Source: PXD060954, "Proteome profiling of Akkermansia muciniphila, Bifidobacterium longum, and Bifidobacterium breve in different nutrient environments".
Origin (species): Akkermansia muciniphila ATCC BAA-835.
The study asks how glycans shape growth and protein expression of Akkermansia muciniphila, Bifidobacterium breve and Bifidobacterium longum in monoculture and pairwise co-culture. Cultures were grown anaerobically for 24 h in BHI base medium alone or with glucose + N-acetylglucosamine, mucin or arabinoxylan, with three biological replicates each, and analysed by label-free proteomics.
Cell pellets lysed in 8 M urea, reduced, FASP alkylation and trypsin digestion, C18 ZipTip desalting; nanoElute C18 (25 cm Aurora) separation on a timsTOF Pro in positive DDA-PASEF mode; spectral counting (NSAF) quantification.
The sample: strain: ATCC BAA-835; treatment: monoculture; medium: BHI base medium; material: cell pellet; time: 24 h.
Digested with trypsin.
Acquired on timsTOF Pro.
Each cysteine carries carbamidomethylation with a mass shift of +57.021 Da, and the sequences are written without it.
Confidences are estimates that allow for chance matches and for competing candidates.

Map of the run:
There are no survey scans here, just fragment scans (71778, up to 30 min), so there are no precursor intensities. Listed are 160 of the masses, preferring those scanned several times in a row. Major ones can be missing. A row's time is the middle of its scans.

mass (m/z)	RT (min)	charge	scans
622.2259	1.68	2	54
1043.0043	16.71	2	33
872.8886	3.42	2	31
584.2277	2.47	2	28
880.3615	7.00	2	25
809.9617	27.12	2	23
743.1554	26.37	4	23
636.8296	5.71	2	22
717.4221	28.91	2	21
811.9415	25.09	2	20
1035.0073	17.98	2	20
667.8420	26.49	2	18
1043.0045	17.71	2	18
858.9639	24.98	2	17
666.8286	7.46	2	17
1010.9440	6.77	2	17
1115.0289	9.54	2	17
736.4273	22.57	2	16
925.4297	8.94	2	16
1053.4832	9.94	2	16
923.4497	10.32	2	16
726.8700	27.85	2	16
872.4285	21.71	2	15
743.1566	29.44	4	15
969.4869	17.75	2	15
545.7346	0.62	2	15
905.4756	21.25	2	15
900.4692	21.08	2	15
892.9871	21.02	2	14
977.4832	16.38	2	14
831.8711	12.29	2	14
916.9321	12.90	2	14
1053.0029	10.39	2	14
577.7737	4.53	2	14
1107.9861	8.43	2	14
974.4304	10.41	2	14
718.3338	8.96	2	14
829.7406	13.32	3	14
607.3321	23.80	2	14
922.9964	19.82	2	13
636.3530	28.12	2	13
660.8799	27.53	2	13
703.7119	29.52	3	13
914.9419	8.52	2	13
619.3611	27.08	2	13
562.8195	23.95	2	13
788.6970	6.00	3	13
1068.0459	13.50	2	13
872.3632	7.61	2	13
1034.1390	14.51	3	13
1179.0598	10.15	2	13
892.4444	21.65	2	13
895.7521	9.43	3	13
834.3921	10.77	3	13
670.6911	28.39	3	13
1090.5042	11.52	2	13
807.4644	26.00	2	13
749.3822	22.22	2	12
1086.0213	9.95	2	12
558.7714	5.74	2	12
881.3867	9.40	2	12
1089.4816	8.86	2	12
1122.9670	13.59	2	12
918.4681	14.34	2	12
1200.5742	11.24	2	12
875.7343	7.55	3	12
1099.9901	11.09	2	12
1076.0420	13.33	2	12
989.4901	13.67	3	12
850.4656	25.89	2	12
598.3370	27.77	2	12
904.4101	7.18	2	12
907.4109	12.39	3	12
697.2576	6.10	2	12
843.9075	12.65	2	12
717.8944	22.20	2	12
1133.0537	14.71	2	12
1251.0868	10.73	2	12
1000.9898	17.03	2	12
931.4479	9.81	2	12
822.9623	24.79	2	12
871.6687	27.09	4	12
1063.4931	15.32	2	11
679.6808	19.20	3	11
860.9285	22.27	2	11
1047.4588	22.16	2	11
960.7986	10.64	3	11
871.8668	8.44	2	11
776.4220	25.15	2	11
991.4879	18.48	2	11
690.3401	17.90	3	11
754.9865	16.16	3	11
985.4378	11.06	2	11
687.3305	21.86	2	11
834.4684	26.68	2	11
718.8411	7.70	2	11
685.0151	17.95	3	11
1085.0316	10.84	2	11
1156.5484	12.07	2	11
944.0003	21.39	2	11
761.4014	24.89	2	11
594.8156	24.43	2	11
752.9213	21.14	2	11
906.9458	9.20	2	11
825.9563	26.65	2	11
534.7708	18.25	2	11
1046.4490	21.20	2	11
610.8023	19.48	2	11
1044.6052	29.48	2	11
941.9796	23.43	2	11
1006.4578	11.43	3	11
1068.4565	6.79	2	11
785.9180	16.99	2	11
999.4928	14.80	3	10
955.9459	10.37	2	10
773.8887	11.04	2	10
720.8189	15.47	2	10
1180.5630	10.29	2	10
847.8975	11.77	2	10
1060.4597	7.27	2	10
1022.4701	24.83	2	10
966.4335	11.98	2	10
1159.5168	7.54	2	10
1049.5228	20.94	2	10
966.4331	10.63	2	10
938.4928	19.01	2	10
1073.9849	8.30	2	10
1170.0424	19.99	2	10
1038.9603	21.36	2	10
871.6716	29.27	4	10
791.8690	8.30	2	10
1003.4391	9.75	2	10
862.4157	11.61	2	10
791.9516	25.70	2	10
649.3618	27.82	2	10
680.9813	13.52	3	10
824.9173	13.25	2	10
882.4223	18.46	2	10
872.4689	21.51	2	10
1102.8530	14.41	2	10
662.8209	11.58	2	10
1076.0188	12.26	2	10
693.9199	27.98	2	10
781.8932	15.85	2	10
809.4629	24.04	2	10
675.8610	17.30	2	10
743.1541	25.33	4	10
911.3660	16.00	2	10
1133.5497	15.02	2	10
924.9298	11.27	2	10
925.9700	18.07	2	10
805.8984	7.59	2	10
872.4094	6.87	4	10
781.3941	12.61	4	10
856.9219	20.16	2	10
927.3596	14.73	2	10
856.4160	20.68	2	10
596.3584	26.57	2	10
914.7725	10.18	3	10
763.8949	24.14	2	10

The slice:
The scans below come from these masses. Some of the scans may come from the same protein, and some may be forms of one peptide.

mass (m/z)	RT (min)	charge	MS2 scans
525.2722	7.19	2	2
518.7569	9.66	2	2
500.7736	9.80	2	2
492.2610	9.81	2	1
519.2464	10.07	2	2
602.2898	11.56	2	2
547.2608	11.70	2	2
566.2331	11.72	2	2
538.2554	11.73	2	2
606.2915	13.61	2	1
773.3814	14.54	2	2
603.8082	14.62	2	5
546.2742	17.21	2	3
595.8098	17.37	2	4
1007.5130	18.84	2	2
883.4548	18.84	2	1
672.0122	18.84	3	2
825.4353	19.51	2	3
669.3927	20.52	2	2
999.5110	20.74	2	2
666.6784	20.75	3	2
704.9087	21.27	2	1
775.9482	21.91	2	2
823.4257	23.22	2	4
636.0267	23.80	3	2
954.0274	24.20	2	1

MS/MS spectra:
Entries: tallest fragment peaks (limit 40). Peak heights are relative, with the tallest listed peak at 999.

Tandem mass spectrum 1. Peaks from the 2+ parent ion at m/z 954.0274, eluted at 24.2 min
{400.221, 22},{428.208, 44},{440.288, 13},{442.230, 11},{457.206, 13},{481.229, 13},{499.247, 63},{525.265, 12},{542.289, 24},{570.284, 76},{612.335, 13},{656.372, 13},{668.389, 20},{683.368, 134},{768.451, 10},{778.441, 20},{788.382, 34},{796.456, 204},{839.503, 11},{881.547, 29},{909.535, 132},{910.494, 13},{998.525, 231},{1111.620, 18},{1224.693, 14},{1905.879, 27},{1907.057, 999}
Match: LGAN[+0.9840]AAAILIPIGAEDQLR (0.80)
Source protein: Elongation factor G (fusA, B2UMU2), if the peptide is right
Assignments: b(5)+ (428.208); b(6)-H2O+ (481.229); b(6)+ (499.247); a(7)+ (542.289); b(7)+ (570.284); b(8)+ (683.368); b(9)-H2O+ (778.441); y(7)+ (788.382); b(9)+ (796.456); b(10)+ (909.535); y(9)+ (998.525); y(10)+ (1111.620); y(11)+ (1224.693); p+ (1907.057)

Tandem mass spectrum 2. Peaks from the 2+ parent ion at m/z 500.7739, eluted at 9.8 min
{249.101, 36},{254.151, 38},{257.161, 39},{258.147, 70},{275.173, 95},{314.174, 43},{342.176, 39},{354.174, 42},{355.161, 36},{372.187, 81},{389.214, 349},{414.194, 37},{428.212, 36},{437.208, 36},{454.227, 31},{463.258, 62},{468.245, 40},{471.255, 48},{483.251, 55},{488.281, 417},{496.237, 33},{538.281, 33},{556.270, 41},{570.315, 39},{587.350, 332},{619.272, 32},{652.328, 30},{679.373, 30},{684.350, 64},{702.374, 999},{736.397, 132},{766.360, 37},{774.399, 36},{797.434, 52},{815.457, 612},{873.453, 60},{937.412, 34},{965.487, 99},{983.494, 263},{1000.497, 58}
Match: GQIDVVNQK (0.99)
Source protein: Elongation factor G (fusA, B2UMU2)
Assignments: y(2)-H2O+ (257.161); y(2)-NH3+ (258.147); y(2)+ (275.173); internal VNQ (342.176); y(3)-NH3+ (372.187); y(3)+ (389.214); b(4)+ (414.194); internal DVVN (428.212); y(8)-H2O++ (463.258); y(4)-NH3+ (471.255); y(4)+ (488.281); b(5)-NH3+ (496.237); y(5)-NH3+ (570.315); y(5)+ (587.350); y(6)+ (702.374); y(7)+ (815.457)

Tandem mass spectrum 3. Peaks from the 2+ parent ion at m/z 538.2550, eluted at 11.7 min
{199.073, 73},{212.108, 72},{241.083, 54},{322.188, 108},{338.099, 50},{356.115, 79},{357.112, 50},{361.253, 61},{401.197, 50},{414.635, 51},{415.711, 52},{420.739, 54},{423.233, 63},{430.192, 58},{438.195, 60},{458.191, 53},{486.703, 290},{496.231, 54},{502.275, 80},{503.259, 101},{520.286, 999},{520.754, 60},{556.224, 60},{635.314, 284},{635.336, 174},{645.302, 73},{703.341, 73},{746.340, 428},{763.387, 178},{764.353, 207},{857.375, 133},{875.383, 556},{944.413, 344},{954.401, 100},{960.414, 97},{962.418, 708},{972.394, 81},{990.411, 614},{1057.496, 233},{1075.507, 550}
Match: LSE[-18.0106]EDPTFR (0.70); else LSEE[-18.0106]DPTFR (0.15)
Localization is not certain.
Source protein: Elongation factor G (fusA, B2UMU2)
Assignments (first sequence): internal E[-18.0106]E (241.083); y(2)+ (322.188); y(3)+ (423.233); y(7)++ (438.195); y(4)-H2O+ (502.275); y(4)-NH3+ (503.259); y(4)+ (520.286); b(5)+ (556.224); y(5)+ (635.314); y(6)-H2O+ (746.340); y(6)+ (764.353); y(7)-H2O+ (857.375); y(7)+ (875.383); y(8)-H2O+ (944.413); y(8)+ (962.418); p+ (1075.507)

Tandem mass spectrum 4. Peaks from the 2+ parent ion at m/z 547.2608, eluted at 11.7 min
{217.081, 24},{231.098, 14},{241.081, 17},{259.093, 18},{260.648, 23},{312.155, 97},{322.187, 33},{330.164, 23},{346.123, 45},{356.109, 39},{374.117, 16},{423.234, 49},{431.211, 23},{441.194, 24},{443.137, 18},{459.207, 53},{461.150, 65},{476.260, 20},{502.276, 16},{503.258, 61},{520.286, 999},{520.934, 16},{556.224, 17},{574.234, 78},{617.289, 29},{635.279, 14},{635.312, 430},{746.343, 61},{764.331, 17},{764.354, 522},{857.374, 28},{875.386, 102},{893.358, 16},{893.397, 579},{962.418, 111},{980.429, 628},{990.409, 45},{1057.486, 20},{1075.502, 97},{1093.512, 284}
Match: LSEEDPTFR (0.99)
Source protein: Elongation factor G (fusA, B2UMU2)
Assignments: internal SE (217.081); internal EE-CO (231.098); internal EE-H2O (241.081); internal EE (259.093); y(4)++ (260.648); b(3)-H2O+ (312.155); y(2)+ (322.187); b(3)+ (330.164); internal SEE (346.123); internal EED-H2O (356.109); internal EED (374.117); y(3)+ (423.234); a(4)+ (431.211); b(4)-H2O+ (441.194); b(4)+ (459.207); internal SEED (461.150); y(4)-H2O+ (502.276); y(4)-NH3+ (503.258); y(4)+ (520.286); b(5)-H2O+ (556.224); b(5)+ (574.234); y(5)+ (635.312); y(6)-H2O+ (746.343); y(6)+ (764.354); y(7)-H2O+ (875.386); y(7)+ (893.397); y(8)-H2O+ (962.418); y(8)+ (980.429); p+ (1093.512)

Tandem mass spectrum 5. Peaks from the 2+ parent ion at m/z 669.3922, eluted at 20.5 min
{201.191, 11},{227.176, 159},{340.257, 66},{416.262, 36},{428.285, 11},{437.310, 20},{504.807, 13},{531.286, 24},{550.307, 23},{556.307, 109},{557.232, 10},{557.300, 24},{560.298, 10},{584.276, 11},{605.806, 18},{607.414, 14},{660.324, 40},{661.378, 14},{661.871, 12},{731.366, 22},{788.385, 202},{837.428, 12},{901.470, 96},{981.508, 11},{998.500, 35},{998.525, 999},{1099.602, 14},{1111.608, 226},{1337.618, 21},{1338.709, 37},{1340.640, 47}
Match: ILIPIGAEDQLR (0.99)
Source protein: Elongation factor G (fusA, B2UMU2)
Assignments: b(2)+ (227.176); b(3)+ (340.257); y(3)+ (416.262); b(4)+ (437.310); y(4)+ (531.286); y(10)++ (556.307); b(6)+ (607.414); y(5)+ (660.324); y(6)+ (731.366); y(7)+ (788.385); y(8)+ (901.470); y(9)+ (998.525); y(10)+ (1111.608)

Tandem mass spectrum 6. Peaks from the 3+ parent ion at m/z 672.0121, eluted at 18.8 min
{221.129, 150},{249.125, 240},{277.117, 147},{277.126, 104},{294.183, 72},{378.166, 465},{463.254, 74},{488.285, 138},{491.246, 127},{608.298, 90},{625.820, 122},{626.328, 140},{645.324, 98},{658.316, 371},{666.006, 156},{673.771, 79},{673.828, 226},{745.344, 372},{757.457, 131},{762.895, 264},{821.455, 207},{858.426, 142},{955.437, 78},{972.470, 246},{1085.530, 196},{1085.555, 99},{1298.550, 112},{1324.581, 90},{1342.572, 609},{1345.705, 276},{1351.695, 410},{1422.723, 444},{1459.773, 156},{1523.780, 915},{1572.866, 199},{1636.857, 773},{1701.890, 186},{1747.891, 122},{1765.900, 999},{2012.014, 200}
Match: TFEITATDDAKPM[+15.9949]VLAFK (0.90)
Source protein: Elongation factor G (fusA, B2UMU2)
Assignments: a(2)+ (221.129); b(2)+ (249.125); internal FE (277.117); y(2)+ (294.183); b(3)+ (378.166); a(4)+ (463.254); b(4)+ (491.246); y(11)++ (625.820); b(6)-H2O+ (645.324); p-H2O+++ (666.006); y(7)-CH4SO+ (757.457); y(7)+ (821.455); y(12)+ (1351.695); y(13)+ (1422.723); y(14)-CH4SO+ (1459.773); y(14)+ (1523.780); y(15)-CH4SO+ (1572.866); y(15)+ (1636.857); y(16)-CH4SO+ (1701.890); y(16)-H2O+ (1747.891); y(16)+ (1765.900)

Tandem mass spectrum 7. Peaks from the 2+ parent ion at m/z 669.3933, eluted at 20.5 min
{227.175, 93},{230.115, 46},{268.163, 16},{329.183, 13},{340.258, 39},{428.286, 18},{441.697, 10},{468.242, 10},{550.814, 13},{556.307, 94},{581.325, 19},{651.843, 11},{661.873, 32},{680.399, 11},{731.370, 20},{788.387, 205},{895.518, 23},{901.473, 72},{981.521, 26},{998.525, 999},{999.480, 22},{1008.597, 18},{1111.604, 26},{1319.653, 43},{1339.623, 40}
Same precursor as scan 5 and at about the same time. Recurring here: that scan's b(2)+, b(3)+, y(6)+, y(7)+, y(8)+, y(9)+, y(10)+ and y(10)++.
Match: ILIPIGAEDQLR (0.90)
Source protein: Elongation factor G (fusA, B2UMU2)
Assignments: b(2)+ (227.175); internal PIG (268.163); b(3)+ (340.258); internal PIGAE (468.242); y(10)++ (556.307); y(6)+ (731.370); y(7)+ (788.387); y(8)+ (901.473); y(9)+ (998.525); y(10)+ (1111.604)

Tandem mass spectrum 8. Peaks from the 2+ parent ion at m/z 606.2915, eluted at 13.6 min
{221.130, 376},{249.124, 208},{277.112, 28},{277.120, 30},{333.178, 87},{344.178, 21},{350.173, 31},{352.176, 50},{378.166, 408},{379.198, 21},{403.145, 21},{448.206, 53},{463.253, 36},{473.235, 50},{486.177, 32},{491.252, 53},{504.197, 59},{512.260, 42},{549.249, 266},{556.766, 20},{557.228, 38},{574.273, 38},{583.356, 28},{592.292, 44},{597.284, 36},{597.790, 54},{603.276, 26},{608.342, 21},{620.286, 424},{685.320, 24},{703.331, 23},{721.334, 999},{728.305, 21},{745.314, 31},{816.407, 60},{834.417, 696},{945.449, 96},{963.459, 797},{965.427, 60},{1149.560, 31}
Compared with scan 6, the neutral mass is about 802.45 Da lighter. Shared peaks include that scan's b(2)+, b(3)+ and b(4)+. Moved by the same mass: scan 6's y(12)+ to 549.249 (y(5)+ here), y(13)+ to 620.286 (y(6)+ here), y(14)+ to 721.334 (y(7)+ here), y(15)+ to 834.417 (y(8)+ here), y(16)+ to 963.459 (y(9)+ here).
Match: TFEITATDDAK (0.99)
Source protein: Elongation factor G (fusA, B2UMU2)
Assignments: a(2)+ (221.130); b(2)+ (249.124); y(3)+ (333.178); internal EIT (344.178); a(3)+ (350.173); b(3)+ (378.166); internal ATDD (403.145); y(4)+ (448.206); a(4)+ (463.253); b(4)-H2O+ (473.235); b(4)+ (491.252); y(5)+ (549.249); b(5)+ (592.292); p-H2O++ (597.284); p-NH3++ (597.790); y(6)+ (620.286); y(7)-H2O+ (703.331); y(7)+ (721.334); y(8)-H2O+ (816.407); y(8)+ (834.417); y(9)-H2O+ (945.449); y(9)+ (963.459)

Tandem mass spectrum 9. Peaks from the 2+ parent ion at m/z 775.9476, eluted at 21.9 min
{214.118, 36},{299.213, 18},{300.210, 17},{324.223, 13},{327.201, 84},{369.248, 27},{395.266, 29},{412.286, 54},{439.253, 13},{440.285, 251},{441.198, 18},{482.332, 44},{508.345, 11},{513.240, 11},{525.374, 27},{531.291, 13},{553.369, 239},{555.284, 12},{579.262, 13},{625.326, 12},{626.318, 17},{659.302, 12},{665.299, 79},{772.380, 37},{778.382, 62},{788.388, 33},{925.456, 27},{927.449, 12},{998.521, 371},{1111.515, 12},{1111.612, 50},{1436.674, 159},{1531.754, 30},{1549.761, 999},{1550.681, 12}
Against scan 7, the neutral mass is about 213.11 Da heavier. The peaks in common include that scan's y(7)+, y(9)+ and y(10)+. Moved by the same mass: that scan's b(2)+ to 440.285 (b(5)+ here), b(3)+ to 553.369 (b(6)+ here).
Match: AAAILIPIGAEDQLR (0.90)
Source protein: Elongation factor G (fusA, B2UMU2)
Assignments: b(3)+ (214.118); b(4)+ (327.201); internal AAIL (369.248); b(5)+ (440.285); a(6)+ (525.374); y(4)+ (531.291); b(6)+ (553.369); y(7)+ (788.388); y(9)+ (998.521); y(10)+ (1111.612)

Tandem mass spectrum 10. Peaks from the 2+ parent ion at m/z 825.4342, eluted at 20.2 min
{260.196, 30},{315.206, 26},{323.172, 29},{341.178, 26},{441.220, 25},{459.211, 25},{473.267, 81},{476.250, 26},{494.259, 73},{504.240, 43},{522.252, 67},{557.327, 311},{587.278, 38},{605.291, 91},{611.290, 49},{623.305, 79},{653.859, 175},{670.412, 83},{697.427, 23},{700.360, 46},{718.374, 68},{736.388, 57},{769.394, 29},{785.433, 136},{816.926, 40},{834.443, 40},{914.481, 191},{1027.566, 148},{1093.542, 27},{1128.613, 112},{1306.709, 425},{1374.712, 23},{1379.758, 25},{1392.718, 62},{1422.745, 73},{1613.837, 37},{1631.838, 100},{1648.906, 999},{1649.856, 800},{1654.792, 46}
Match: LGSTYTIEDIPAELK (0.99)
Source protein: Elongation factor G (fusA, B2UMU2)
Assignments: y(2)+ (260.196); b(4)-H2O+ (341.178); internal TIED (459.211); a(5)+ (494.259); b(5)-H2O+ (504.240); b(5)+ (522.252); y(5)+ (557.327); b(6)-H2O+ (605.291); b(6)+ (623.305); y(6)+ (670.412); b(7)-H2O+ (718.374); b(7)+ (736.388); y(7)+ (785.433); p-NH3++ (816.926); y(8)+ (914.481); y(9)+ (1027.566); b(10)+ (1093.542); y(10)+ (1128.613); y(12)-H2O+ (1374.712); y(12)+ (1392.718); p+ (1649.856)

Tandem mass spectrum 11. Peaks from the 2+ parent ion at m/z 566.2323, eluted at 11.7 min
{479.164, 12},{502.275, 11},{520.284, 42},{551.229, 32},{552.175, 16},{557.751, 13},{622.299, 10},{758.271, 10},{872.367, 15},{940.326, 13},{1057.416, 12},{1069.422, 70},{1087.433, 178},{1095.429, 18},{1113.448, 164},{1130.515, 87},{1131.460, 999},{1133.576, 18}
Match: LSEEDPTFR and a calcium ion in place of two protons (+37.947 Da), position not fixed by the fragments (0.40)
Source protein: Elongation factor G (fusA, B2UMU2), if the peptide is right
Assignments: y(4)-H2O+ (502.275); y(4)+ (520.284); p+ (1131.460)

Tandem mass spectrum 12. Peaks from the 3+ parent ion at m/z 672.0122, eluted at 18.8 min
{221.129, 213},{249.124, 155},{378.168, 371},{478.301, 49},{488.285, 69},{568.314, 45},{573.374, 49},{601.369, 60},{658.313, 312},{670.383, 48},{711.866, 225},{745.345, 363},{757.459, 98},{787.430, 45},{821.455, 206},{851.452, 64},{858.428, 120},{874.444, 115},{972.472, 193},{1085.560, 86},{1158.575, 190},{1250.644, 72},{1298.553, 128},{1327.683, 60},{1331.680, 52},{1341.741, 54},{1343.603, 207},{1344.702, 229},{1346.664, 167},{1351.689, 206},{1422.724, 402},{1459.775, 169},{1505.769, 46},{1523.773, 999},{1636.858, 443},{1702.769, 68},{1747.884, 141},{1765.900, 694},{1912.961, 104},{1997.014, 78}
Same precursor as scan 6 and at about the same time. The peaks in common include that scan's b(2)+, b(3)+, y(7)+, y(12)+, y(13)+, y(14)+, y(15)+ and y(16)+.
Match: TFEITATDDAKPM[+15.9949]VLAFK (0.99)
Source protein: Elongation factor G (fusA, B2UMU2)
Assignments: a(2)+ (221.129); b(2)+ (249.124); b(3)+ (378.168); y(4)+ (478.301); y(10)++ (568.314); y(13)++ (711.866); y(7)-CH4SO+ (757.459); y(7)+ (821.455); y(16)-H2O++ (874.444); y(11)+ (1250.644); y(12)+ (1351.689); y(13)+ (1422.724); y(14)-CH4SO+ (1459.775); y(14)-H2O+ (1505.769); y(14)+ (1523.773); y(15)+ (1636.858); y(16)-H2O+ (1747.884); y(16)+ (1765.900); y(17)+ (1912.961)

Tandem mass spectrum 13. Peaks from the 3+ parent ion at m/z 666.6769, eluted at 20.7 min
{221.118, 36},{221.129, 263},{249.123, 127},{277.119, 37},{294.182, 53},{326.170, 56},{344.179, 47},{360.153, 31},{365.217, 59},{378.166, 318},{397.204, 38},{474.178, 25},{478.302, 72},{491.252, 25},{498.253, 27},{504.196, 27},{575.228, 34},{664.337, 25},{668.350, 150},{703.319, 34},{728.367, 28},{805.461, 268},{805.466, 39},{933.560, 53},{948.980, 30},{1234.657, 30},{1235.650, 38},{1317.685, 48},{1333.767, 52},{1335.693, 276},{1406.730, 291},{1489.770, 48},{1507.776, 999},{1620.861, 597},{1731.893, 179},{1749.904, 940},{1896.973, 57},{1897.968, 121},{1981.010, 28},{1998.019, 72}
Compared with scan 6, this peptide measures about 16.01 Da lighter. Recurring here: that scan's b(2)+, b(3)+, b(4)+ and y(2)+. Moved by the same mass: scan 6's y(7)+ to 805.466, y(12)+ to 1335.693, y(13)+ to 1406.730, y(14)+ to 1507.776, y(15)+ to 1620.861.
Match: TFEITATDDAKPMVLAFK (0.99)
Source protein: Elongation factor G (fusA, B2UMU2)
Assignments: a(2)+ (221.129); b(2)+ (249.123); internal FE (277.119); y(2)+ (294.182); internal EIT-H2O (326.170); internal EIT (344.179); b(3)-H2O+ (360.153); y(3)+ (365.217); b(3)+ (378.166); y(4)+ (478.302); b(4)+ (491.252); y(12)++ (668.350); y(7)+ (805.466); y(8)+ (933.560); y(11)+ (1234.657); y(11)+ M+1 (1235.650); y(12)-H2O+ (1317.685); y(12)+ (1335.693); y(13)+ (1406.730); y(14)-H2O+ (1489.770); y(14)+ (1507.776); y(15)+ (1620.861); y(16)-H2O+ (1731.893); y(16)+ (1749.904); y(17)+ (1896.973); y(17)+ M+1 (1897.968); p+ (1998.019)

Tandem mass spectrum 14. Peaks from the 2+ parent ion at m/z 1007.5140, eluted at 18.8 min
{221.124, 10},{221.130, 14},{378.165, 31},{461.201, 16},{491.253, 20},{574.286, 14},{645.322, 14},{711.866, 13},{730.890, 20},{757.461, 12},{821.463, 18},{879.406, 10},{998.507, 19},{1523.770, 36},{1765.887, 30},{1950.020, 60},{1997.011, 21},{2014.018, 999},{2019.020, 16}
Same neutral mass as scan 6, in a different charge state and at about the same time. Recurring here: scan 6's b(3)+, b(4)+, y(7)+, y(14)+ and y(16)+.
Match: TFEITATDDAKPM[+15.9949]VLAFK (0.90)
Source protein: Elongation factor G (fusA, B2UMU2)
Assignments: a(2)+ (221.130); b(3)+ (378.165); b(4)+ (491.253); b(5)-H2O+ (574.286); b(6)-H2O+ (645.322); y(13)++ (711.866); y(7)-CH4SO+ (757.461); y(7)+ (821.463); b(8)+ (879.406); p-H2O++ (998.507); y(14)+ (1523.770); y(16)+ (1765.887); p+ (2014.018)

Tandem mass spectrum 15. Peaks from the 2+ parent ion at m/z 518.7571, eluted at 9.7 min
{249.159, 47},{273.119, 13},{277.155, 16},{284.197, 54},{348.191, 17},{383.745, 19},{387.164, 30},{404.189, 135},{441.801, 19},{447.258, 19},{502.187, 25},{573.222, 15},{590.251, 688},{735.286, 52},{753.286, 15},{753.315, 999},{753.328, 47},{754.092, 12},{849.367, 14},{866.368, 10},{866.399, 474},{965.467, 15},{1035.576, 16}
Match: AVIYADNDR (0.99)
Source protein: Elongation factor G (fusA, B2UMU2)
Assignments: internal IY-CO (249.159); y(2)-NH3+ (273.119); internal IY (277.155); b(3)+ (284.197); internal IYA (348.191); y(3)-NH3+ (387.164); y(3)+ (404.189); b(4)+ (447.258); y(4)-NH3+ (502.187); y(5)-NH3+ (573.222); y(5)+ (590.251); y(6)+ (753.315); y(7)-NH3+ (849.367); y(7)+ (866.399); y(8)+ (965.467)

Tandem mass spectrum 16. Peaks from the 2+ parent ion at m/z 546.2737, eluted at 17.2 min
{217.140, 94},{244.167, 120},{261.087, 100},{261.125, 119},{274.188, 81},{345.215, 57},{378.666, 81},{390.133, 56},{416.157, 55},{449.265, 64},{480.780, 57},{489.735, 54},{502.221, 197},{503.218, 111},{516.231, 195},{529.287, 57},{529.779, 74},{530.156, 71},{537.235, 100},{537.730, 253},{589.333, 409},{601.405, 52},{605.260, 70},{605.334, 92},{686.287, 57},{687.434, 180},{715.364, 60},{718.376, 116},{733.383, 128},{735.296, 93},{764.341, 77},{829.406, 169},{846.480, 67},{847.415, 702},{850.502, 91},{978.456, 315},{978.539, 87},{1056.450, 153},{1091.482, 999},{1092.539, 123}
Match: LMEEPFTPK (0.99)
Source protein: Elongation factor G (fusA, B2UMU2)
Assignments: a(2)+ (217.140); y(2)+ (244.167); y(3)+ (345.215); internal MEE (390.133); y(8)++ (489.735); b(4)+ (503.218); y(5)+ (589.333); y(6)+ (718.376); y(7)-H2O+ (829.406); y(7)+ (847.415); y(8)+ (978.456)

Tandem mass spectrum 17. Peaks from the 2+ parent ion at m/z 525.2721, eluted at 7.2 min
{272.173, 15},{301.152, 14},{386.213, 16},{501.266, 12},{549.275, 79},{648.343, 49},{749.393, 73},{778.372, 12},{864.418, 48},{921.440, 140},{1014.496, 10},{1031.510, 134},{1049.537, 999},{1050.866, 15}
Match: KGDTVYNPR (0.99)
Source protein: Elongation factor G (fusA, B2UMU2)
Assignments: y(2)+ (272.173); b(3)+ (301.152); y(3)+ (386.213); b(5)+ (501.266); y(4)+ (549.275); y(5)+ (648.343); y(6)+ (749.393); b(7)+ (778.372); y(7)+ (864.418); y(8)+ (921.440); p+ (1049.537)

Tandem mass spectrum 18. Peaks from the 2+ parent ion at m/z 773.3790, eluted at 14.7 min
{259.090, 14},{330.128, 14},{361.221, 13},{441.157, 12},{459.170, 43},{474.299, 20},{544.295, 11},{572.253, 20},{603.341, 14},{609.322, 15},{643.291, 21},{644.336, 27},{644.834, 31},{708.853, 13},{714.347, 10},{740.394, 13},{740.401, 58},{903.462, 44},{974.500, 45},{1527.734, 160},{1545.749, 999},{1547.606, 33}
Match: EEAELAYHELVSR (0.99)
Source protein: Elongation factor G (fusA, B2UMU2)
Assignments: b(2)+ (259.090); b(3)+ (330.128); y(3)+ (361.221); b(4)-H2O+ (441.157); b(4)+ (459.170); y(4)+ (474.299); y(9)++ (544.295); b(5)+ (572.253); y(5)+ (603.341); b(6)+ (643.291); y(11)++ (644.336); y(11)++ M+1 (644.834); y(12)++ (708.853); y(6)+ (740.401); y(7)+ (903.462); y(8)+ (974.500); p+ (1545.749)

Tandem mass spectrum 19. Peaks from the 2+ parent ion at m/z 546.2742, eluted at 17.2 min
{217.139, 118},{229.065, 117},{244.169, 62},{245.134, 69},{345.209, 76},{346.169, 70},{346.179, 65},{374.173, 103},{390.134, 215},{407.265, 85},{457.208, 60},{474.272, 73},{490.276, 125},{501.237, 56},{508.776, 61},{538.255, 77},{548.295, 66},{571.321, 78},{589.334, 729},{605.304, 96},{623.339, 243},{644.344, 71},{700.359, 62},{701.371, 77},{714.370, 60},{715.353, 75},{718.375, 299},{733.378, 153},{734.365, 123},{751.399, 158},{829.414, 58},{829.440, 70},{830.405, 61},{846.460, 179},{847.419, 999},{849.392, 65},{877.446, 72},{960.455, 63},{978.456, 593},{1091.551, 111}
Same precursor as scan 16 and at about the same time. Recurring here: that scan's y(2)+, y(3)+, y(5)+, y(6)+, y(7)+ and y(8)+.
Match: LMEEPFTPK (0.99)
Source protein: Elongation factor G (fusA, B2UMU2)
Assignments: a(2)+ (217.139); y(2)+ (244.169); b(2)+ (245.134); y(3)+ (345.209); a(3)+ (346.179); b(3)+ (374.173); internal MEE (390.134); y(4)-H2O+ (474.272); y(5)-H2O+ (571.321); y(5)+ (589.334); y(6)-H2O+ (700.359); y(6)+ (718.375); y(7)-H2O+ (829.414); y(7)+ (847.419); y(8)-H2O+ (960.455); y(8)+ (978.456)

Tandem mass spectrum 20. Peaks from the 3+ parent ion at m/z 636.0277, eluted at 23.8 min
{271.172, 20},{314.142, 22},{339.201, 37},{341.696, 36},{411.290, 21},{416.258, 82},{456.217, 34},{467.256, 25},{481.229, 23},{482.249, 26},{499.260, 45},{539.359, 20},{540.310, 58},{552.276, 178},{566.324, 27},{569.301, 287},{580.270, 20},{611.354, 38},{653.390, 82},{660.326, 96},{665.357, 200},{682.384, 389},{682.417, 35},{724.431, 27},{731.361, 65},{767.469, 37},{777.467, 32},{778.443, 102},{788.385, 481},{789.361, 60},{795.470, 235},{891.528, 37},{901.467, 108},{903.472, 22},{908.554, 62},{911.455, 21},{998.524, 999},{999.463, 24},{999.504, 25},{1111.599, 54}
Compared with scan 9, this peptide measures about 355.18 Da heavier. Recurring here: scan 9's y(7)+, y(9)+ and y(10)+. Shifted by that mass: that scan's b(3)+ to 569.301 (b(7)+ here), b(4)+ to 682.384 (b(8)+ here), b(5)+ to 795.470 (b(9)+ here), b(6)+ to 908.554 (b(10)+ here).
Match: LGANAAAILIPIGAEDQLR (0.99)
Source protein: Elongation factor G (fusA, B2UMU2)
Assignments: y(2)-NH3+ (271.172); internal GANA (314.142); internal PIGA (339.201); y(3)+ (416.258); b(6)-NH3+ (481.229); b(7)-NH3+ (552.276); b(7)+ (569.301); y(5)+ (660.326); b(8)-NH3+ (665.357); b(8)+ (682.384); y(6)+ (731.361); a(9)+ (767.469); b(9)-H2O+ (777.467); b(9)-NH3+ (778.443); y(7)+ (788.385); b(9)+ (795.470); b(10)-NH3+ (891.528); y(8)+ (901.467); b(10)+ (908.554); y(9)+ (998.524); y(10)+ (1111.599)

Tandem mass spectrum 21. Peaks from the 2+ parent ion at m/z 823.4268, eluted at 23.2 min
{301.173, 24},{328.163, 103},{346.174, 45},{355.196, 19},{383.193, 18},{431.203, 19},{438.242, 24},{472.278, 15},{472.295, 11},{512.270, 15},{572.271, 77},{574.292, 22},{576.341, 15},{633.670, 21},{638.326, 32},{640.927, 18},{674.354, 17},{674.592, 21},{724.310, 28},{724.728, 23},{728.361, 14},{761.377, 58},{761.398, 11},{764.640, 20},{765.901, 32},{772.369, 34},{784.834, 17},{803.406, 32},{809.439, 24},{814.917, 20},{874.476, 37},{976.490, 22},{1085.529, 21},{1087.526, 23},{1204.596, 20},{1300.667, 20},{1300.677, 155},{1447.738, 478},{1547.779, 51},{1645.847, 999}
Match: PTFPETVISMAVEPK (0.99)
Source protein: Elongation factor G (fusA, B2UMU2)
Assignments: b(3)-H2O+ (328.163); b(3)+ (346.174); y(3)-H2O+ (355.196); y(4)+ (472.278); b(5)+ (572.271); y(6)+ (674.354); y(7)+ (761.377); y(14)-H2O++ (765.901); p-NH3++ (814.917); y(8)+ (874.476); b(10)-H2O+ (1085.529); y(12)+ (1300.677); y(13)+ (1447.738); p+ (1645.847)

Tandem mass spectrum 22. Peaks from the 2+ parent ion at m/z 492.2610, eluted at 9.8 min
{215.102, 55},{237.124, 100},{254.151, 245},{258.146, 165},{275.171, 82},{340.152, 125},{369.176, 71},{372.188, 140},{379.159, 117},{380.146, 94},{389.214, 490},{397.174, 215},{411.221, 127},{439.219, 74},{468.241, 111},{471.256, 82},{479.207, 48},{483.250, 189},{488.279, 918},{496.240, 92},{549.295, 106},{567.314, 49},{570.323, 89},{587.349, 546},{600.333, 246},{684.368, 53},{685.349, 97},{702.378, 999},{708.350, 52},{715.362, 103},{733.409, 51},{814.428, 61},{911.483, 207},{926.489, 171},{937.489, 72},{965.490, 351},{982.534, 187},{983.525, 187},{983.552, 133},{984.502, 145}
Relative to scan 2, this peptide measures about 17.03 Da lighter. Recurring here: that scan's y(2)+, y(3)+, y(4)+, y(5)+ and y(6)+. Moved by the same mass: scan 2's b(4)+ to 397.174.
Match: GQ[-17.0265]IDVVNQK (0.70)
Source protein: Elongation factor G (fusA, B2UMU2), if the peptide is right
Assignments: internal DV (215.102); a(3)+ (254.151); y(2)-NH3+ (258.146); y(2)+ (275.171); internal Q[-17.0265]ID (340.152); a(4)+ (369.176); y(3)-NH3+ (372.188); b(4)-H2O+ (379.159); b(4)-NH3+ (380.146); y(3)+ (389.214); b(4)+ (397.174); internal Q[-17.0265]IDV (439.219); a(5)+ (468.241); y(4)-NH3+ (471.256); b(5)-NH3+ (479.207); p-H2O++ (483.250); y(4)+ (488.279); b(5)+ (496.240); y(5)-NH3+ (570.323); y(5)+ (587.349); y(6)-H2O+ (684.368); y(6)-NH3+ (685.349); y(6)+ (702.378); y(8)+ (926.489)

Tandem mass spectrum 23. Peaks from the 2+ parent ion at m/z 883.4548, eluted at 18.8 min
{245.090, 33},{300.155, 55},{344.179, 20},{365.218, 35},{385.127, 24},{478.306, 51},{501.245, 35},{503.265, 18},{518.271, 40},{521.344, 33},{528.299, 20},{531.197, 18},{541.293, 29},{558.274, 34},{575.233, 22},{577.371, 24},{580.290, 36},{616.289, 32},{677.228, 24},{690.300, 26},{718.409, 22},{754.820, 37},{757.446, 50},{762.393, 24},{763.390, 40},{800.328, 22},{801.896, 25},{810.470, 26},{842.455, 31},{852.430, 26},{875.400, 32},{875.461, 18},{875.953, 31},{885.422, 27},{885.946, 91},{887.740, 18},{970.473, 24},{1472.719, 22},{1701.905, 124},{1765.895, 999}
Match: EITATDDAKPM[+15.9949]VLAFK (0.85)
Source protein: Elongation factor G (fusA, B2UMU2)
Assignments: b(3)+ (344.179); y(3)+ (365.218); y(4)+ (478.306); y(5)+ (577.371); y(14)++ (762.393); b(15)-NH3++ (801.896); b(14)+ (1472.719); p+ (1765.895)

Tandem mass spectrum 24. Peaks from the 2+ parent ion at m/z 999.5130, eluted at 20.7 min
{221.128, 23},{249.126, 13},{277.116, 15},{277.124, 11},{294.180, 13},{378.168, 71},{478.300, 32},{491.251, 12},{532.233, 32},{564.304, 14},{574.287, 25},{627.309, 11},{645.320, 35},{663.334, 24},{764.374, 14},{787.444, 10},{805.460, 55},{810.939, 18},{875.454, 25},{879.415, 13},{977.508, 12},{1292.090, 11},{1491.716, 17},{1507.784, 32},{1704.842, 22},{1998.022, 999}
Same neutral mass as scan 13, in a different charge state and at about the same time. Recurring here: that scan's b(2)+, b(3)+, b(4)+, y(2)+, y(4)+, y(7)+ and y(14)+.
Match: TFEITATDDAKPMVLAFK (0.99)
Source protein: Elongation factor G (fusA, B2UMU2)
Assignments: a(2)+ (221.128); b(2)+ (249.126); y(2)+ (294.180); b(3)+ (378.168); y(4)+ (478.300); b(4)+ (491.251); b(5)-H2O+ (574.287); b(6)-H2O+ (645.320); b(6)+ (663.334); b(7)+ (764.374); y(7)+ (805.460); y(15)++ (810.939); y(16)++ (875.454); b(8)+ (879.415); y(14)+ (1507.784); b(16)+ (1704.842); p+ (1998.022)

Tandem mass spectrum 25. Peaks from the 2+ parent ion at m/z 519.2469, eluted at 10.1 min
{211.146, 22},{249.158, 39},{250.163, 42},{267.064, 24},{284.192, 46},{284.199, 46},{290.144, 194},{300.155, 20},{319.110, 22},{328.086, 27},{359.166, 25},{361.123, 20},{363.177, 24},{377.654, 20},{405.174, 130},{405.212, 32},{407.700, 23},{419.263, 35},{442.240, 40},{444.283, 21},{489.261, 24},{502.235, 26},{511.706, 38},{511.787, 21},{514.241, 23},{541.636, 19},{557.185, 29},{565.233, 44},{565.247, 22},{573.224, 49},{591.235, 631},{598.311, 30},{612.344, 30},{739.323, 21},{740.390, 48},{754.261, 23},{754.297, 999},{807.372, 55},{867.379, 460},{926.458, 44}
Compared with scan 15, the neutral mass is about 0.98 Da heavier. Shared peaks include scan 15's b(3)+. Shifted by that mass: that scan's y(3)+ to 405.174, y(5)+ to 591.235, y(6)+ to 754.297, y(7)+ to 867.379.
Match: AVIYADN[+0.9840]DR (0.99)
Source protein: Elongation factor G (fusA, B2UMU2)
Assignments: b(3)+ (284.199); y(2)+ (290.144); y(6)++ (377.654); y(3)+ (405.174); y(5)-H2O+ (573.224); y(5)+ (591.235); y(6)+ (754.297); y(7)+ (867.379)

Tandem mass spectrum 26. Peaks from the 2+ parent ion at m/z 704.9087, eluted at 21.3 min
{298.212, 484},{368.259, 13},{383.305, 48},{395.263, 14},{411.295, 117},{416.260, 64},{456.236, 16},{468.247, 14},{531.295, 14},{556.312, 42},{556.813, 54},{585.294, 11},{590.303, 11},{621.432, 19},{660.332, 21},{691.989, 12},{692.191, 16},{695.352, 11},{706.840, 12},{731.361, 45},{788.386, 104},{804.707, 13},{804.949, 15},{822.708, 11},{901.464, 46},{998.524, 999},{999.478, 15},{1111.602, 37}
Relative to scan 7, the neutral mass is about 71.03 Da heavier. The peaks in common include scan 7's y(6)+, y(7)+, y(8)+, y(9)+, y(10)+ and y(10)++. Shifted by that mass: scan 7's b(2)+ to 298.212 (b(3)+ here), b(3)+ to 411.295 (b(4)+ here).
Match: AILIPIGAEDQLR (0.99)
Source protein: Elongation factor G (fusA, B2UMU2)
Assignments: b(3)+ (298.212); b(4)+ (411.295); y(3)+ (416.260); internal PIGAE (468.247); y(4)+ (531.295); y(10)++ (556.312); y(10)++ M+1 (556.813); b(6)+ (621.432); y(5)+ (660.332); y(6)+ (731.361); y(7)+ (788.386); y(8)+ (901.464); y(9)+ (998.524); y(10)+ (1111.602)

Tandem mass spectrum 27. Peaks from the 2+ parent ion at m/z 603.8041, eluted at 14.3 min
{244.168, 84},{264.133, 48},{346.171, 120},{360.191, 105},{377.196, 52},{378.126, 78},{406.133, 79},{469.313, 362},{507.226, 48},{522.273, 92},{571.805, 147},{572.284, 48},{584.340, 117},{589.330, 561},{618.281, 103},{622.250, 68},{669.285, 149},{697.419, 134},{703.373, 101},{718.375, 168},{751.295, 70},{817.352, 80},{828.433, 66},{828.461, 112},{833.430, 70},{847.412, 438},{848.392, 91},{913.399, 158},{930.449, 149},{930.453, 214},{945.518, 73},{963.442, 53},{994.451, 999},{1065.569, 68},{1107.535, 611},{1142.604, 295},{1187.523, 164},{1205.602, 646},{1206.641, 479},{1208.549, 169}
Relative to scan 19, the neutral mass is about 115.06 Da heavier. The peaks in common include scan 19's y(2)+, y(5)+, y(6)+ and y(7)+. Moved by the same mass: that scan's b(2)+ to 360.191 (b(3)+ here).
Match: VLM[+15.9949]EEPFTPK (0.99)
Source protein: Elongation factor G (fusA, B2UMU2)
Assignments: y(2)+ (244.168); b(3)+ (360.191); p-CH4SO++ (571.805); y(5)+ (589.330); b(5)+ (618.281); y(6)+ (718.375); y(7)+ (847.412); y(8)-CH4SO+ (930.453); b(8)+ (963.442); y(8)+ (994.451); y(9)+ (1107.535)
Likely co-fragmented peptide: DDFMLDPPKK/2 at m/z 603.30, with b(3)+ (378.126); y(4)+ (469.313); y(5)+ (584.340); b(5)+ (622.250); y(6)+ (697.419); y(7)+ (828.461)

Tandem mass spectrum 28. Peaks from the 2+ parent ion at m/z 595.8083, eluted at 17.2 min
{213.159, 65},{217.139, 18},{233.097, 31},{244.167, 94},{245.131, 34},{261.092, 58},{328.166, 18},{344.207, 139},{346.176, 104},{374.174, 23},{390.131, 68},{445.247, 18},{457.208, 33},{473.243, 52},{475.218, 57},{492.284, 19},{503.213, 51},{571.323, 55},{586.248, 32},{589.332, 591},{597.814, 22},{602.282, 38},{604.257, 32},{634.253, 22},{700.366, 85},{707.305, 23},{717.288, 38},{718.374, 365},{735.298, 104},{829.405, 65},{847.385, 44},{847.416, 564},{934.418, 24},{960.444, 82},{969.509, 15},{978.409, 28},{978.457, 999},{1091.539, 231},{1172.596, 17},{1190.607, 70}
Relative to scan 27, the neutral mass is about 15.99 Da lighter. Shared peaks include that scan's y(2)+, y(5)+, y(6)+ and y(7)+. Shifted by that mass: that scan's b(5)+ to 602.282, y(8)+ to 978.457, y(9)+ to 1091.539.
Match: VLMEEPFTPK (0.99)
Source protein: Elongation factor G (fusA, B2UMU2)
Assignments: b(2)+ (213.159); internal ME-CO (233.097); y(2)+ (244.167); internal LM (245.131); internal ME (261.092); internal PFT-H2O (328.166); internal PFT (346.176); internal LME (374.174); internal MEE (390.131); a(4)+ (445.247); b(4)+ (473.243); internal EPFT (475.218); y(4)+ (492.284); internal LMEE (503.213); y(5)-H2O+ (571.323); y(5)+ (589.332); b(5)+ (602.282); y(6)-H2O+ (700.366); y(6)+ (718.374); y(7)-H2O+ (829.405); y(7)+ (847.416); y(8)-H2O+ (960.444); y(8)+ (978.457); y(9)+ (1091.539); p+ (1190.607)

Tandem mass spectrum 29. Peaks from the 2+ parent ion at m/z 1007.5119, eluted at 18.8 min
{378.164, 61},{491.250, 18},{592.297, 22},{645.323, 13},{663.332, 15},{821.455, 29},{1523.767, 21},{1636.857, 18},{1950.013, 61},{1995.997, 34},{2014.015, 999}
Same precursor as scan 14 and at about the same time. Recurring here: that scan's b(3)+, b(4)+, y(7)+ and y(14)+.
Match: TFEITATDDAKPM[+15.9949]VLAFK (0.90)
Source protein: Elongation factor G (fusA, B2UMU2)
Assignments: b(3)+ (378.164); b(4)+ (491.250); b(5)+ (592.297); b(6)-H2O+ (645.323); b(6)+ (663.332); y(7)+ (821.455); y(14)+ (1523.767); y(15)+ (1636.857); p+ (2014.015)

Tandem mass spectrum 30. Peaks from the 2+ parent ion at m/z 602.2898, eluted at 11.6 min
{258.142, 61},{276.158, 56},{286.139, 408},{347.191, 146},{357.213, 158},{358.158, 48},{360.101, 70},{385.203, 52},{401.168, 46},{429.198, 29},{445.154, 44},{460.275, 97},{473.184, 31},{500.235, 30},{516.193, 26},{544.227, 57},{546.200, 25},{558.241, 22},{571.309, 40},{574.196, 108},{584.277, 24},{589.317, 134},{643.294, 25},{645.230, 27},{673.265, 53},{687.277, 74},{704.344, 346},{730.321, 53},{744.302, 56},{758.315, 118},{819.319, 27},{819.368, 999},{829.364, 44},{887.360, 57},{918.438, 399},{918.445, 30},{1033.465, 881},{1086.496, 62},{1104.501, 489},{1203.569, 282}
Match: VADVDDELAEK (0.99)
Source protein: Elongation factor G (fusA, B2UMU2)
Assignments: a(3)+ (258.142); b(3)+ (286.139); y(3)+ (347.191); a(4)+ (357.213); internal DEL (358.158); internal DDE (360.101); b(4)+ (385.203); internal ADVD (401.168); internal DELA (429.198); internal DVDD (445.154); y(4)+ (460.275); internal DDEL (473.184); b(5)+ (500.235); y(5)-H2O+ (571.309); y(5)+ (589.317); y(6)+ (704.344); b(7)+ (744.302); y(7)+ (819.368); y(8)+ (918.438); y(9)+ (1033.465); y(10)-H2O+ (1086.496); y(10)+ (1104.501); p+ (1203.569)

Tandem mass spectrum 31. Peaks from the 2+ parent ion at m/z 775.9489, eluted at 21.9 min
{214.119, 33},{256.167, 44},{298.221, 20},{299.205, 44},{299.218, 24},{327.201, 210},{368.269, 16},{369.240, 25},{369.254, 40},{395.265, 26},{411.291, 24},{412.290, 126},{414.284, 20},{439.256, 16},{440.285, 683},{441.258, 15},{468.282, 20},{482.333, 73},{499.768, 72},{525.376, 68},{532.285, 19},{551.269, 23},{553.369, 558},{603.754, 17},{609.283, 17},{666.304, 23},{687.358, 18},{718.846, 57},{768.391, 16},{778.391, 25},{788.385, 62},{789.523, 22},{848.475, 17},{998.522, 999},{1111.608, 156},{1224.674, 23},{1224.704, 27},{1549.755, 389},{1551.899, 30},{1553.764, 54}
Same precursor as scan 9 and at about the same time. The peaks in common include that scan's b(3)+, b(4)+, b(5)+, b(6)+, y(7)+, y(9)+ and y(10)+.
Match: AAAILIPIGAEDQLR (0.85)
Source protein: Elongation factor G (fusA, B2UMU2)
Assignments: b(3)+ (214.119); internal AAI (256.167); a(4)+ (299.205); b(4)+ (327.201); a(5)+ (412.290); b(5)+ (440.285); y(9)++ (499.768); a(6)+ (525.376); b(6)+ (553.369); y(7)+ (788.385); y(9)+ (998.522); y(10)+ (1111.608)

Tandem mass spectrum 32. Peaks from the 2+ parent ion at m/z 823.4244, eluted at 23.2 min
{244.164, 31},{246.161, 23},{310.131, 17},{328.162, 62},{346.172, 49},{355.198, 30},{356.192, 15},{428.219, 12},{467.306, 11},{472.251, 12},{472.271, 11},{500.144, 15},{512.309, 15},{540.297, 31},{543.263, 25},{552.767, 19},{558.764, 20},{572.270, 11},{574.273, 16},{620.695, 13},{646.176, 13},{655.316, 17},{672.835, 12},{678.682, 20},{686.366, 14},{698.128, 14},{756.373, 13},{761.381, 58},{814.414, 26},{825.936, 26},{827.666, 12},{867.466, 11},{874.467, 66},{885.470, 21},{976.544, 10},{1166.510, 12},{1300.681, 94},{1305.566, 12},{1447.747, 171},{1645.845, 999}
The same precursor as scan 21 and at about the same time. Shared peaks include that scan's b(3)+, b(5)+, y(4)+, y(7)+, y(8)+, y(12)+ and y(13)+.
Match: PTFPETVISMAVEPK (0.99)
Source protein: Elongation factor G (fusA, B2UMU2)
Assignments: y(2)+ (244.164); b(3)-H2O+ (328.162); b(3)+ (346.172); y(3)-H2O+ (355.198); y(4)+ (472.271); internal PETVI (540.297); b(5)+ (572.270); b(6)-H2O+ (655.316); y(7)+ (761.381); p-H2O++ (814.414); b(8)-H2O+ (867.466); y(8)+ (874.467); b(8)+ (885.470); y(12)+ (1300.681); y(13)+ (1447.747); p+ (1645.845)

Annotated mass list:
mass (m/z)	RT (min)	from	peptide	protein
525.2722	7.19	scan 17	KGDTVYNPR	fusA
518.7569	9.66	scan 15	AVIYADNDR	fusA
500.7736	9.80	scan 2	GQIDVVNQK	fusA
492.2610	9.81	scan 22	GQ[-17.0265]IDVVNQK (uncertain)	fusA, if the peptide is right
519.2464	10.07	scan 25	AVIYADN[+0.9840]DR	fusA
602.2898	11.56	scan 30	VADVDDELAEK	fusA
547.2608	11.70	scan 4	LSEEDPTFR	fusA
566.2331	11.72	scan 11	LSEEDPTFR, carrying a calcium ion in place of two protons (+37.947 Da) at an undetermined site (only a guess)	fusA, if the peptide is right
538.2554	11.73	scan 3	LSE[-18.0106]EDPTFR (site uncertain)	fusA
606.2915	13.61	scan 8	TFEITATDDAK	fusA
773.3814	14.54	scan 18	EEAELAYHELVSR	fusA
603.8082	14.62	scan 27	VLM[+15.9949]EEPFTPK	fusA
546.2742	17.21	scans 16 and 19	LMEEPFTPK	fusA
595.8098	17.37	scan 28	VLMEEPFTPK	fusA
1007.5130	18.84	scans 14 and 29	TFEITATDDAKPM[+15.9949]VLAFK	fusA
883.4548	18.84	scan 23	EITATDDAKPM[+15.9949]VLAFK	fusA
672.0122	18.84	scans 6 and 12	TFEITATDDAKPM[+15.9949]VLAFK	fusA
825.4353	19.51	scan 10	LGSTYTIEDIPAELK	fusA
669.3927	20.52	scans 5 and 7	ILIPIGAEDQLR	fusA
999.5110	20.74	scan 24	TFEITATDDAKPMVLAFK	fusA
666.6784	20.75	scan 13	TFEITATDDAKPMVLAFK	fusA
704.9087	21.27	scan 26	AILIPIGAEDQLR	fusA
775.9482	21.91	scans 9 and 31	AAAILIPIGAEDQLR	fusA
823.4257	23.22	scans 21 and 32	PTFPETVISMAVEPK	fusA
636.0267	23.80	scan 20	LGANAAAILIPIGAEDQLR	fusA
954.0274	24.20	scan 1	LGAN[+0.9840]AAAILIPIGAEDQLR (uncertain)	fusA, if the peptide is right

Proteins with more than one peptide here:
- Scans 2, 3, 4, 5, 6, 7, 8, 9, 10, 12, 13, 14, 15, 16, 17, 18, 19, 20, 21, 23, 24, 25, 26, 27, 28, 29, 30, 31 and 32: 17 peptides of Elongation factor G (fusA, B2UMU2). These scans cover residues 176-261, 321-338, 360-368, 424-438 and 453-461 of its 715 residues. Scans 1, 11 and 22 may belong here too.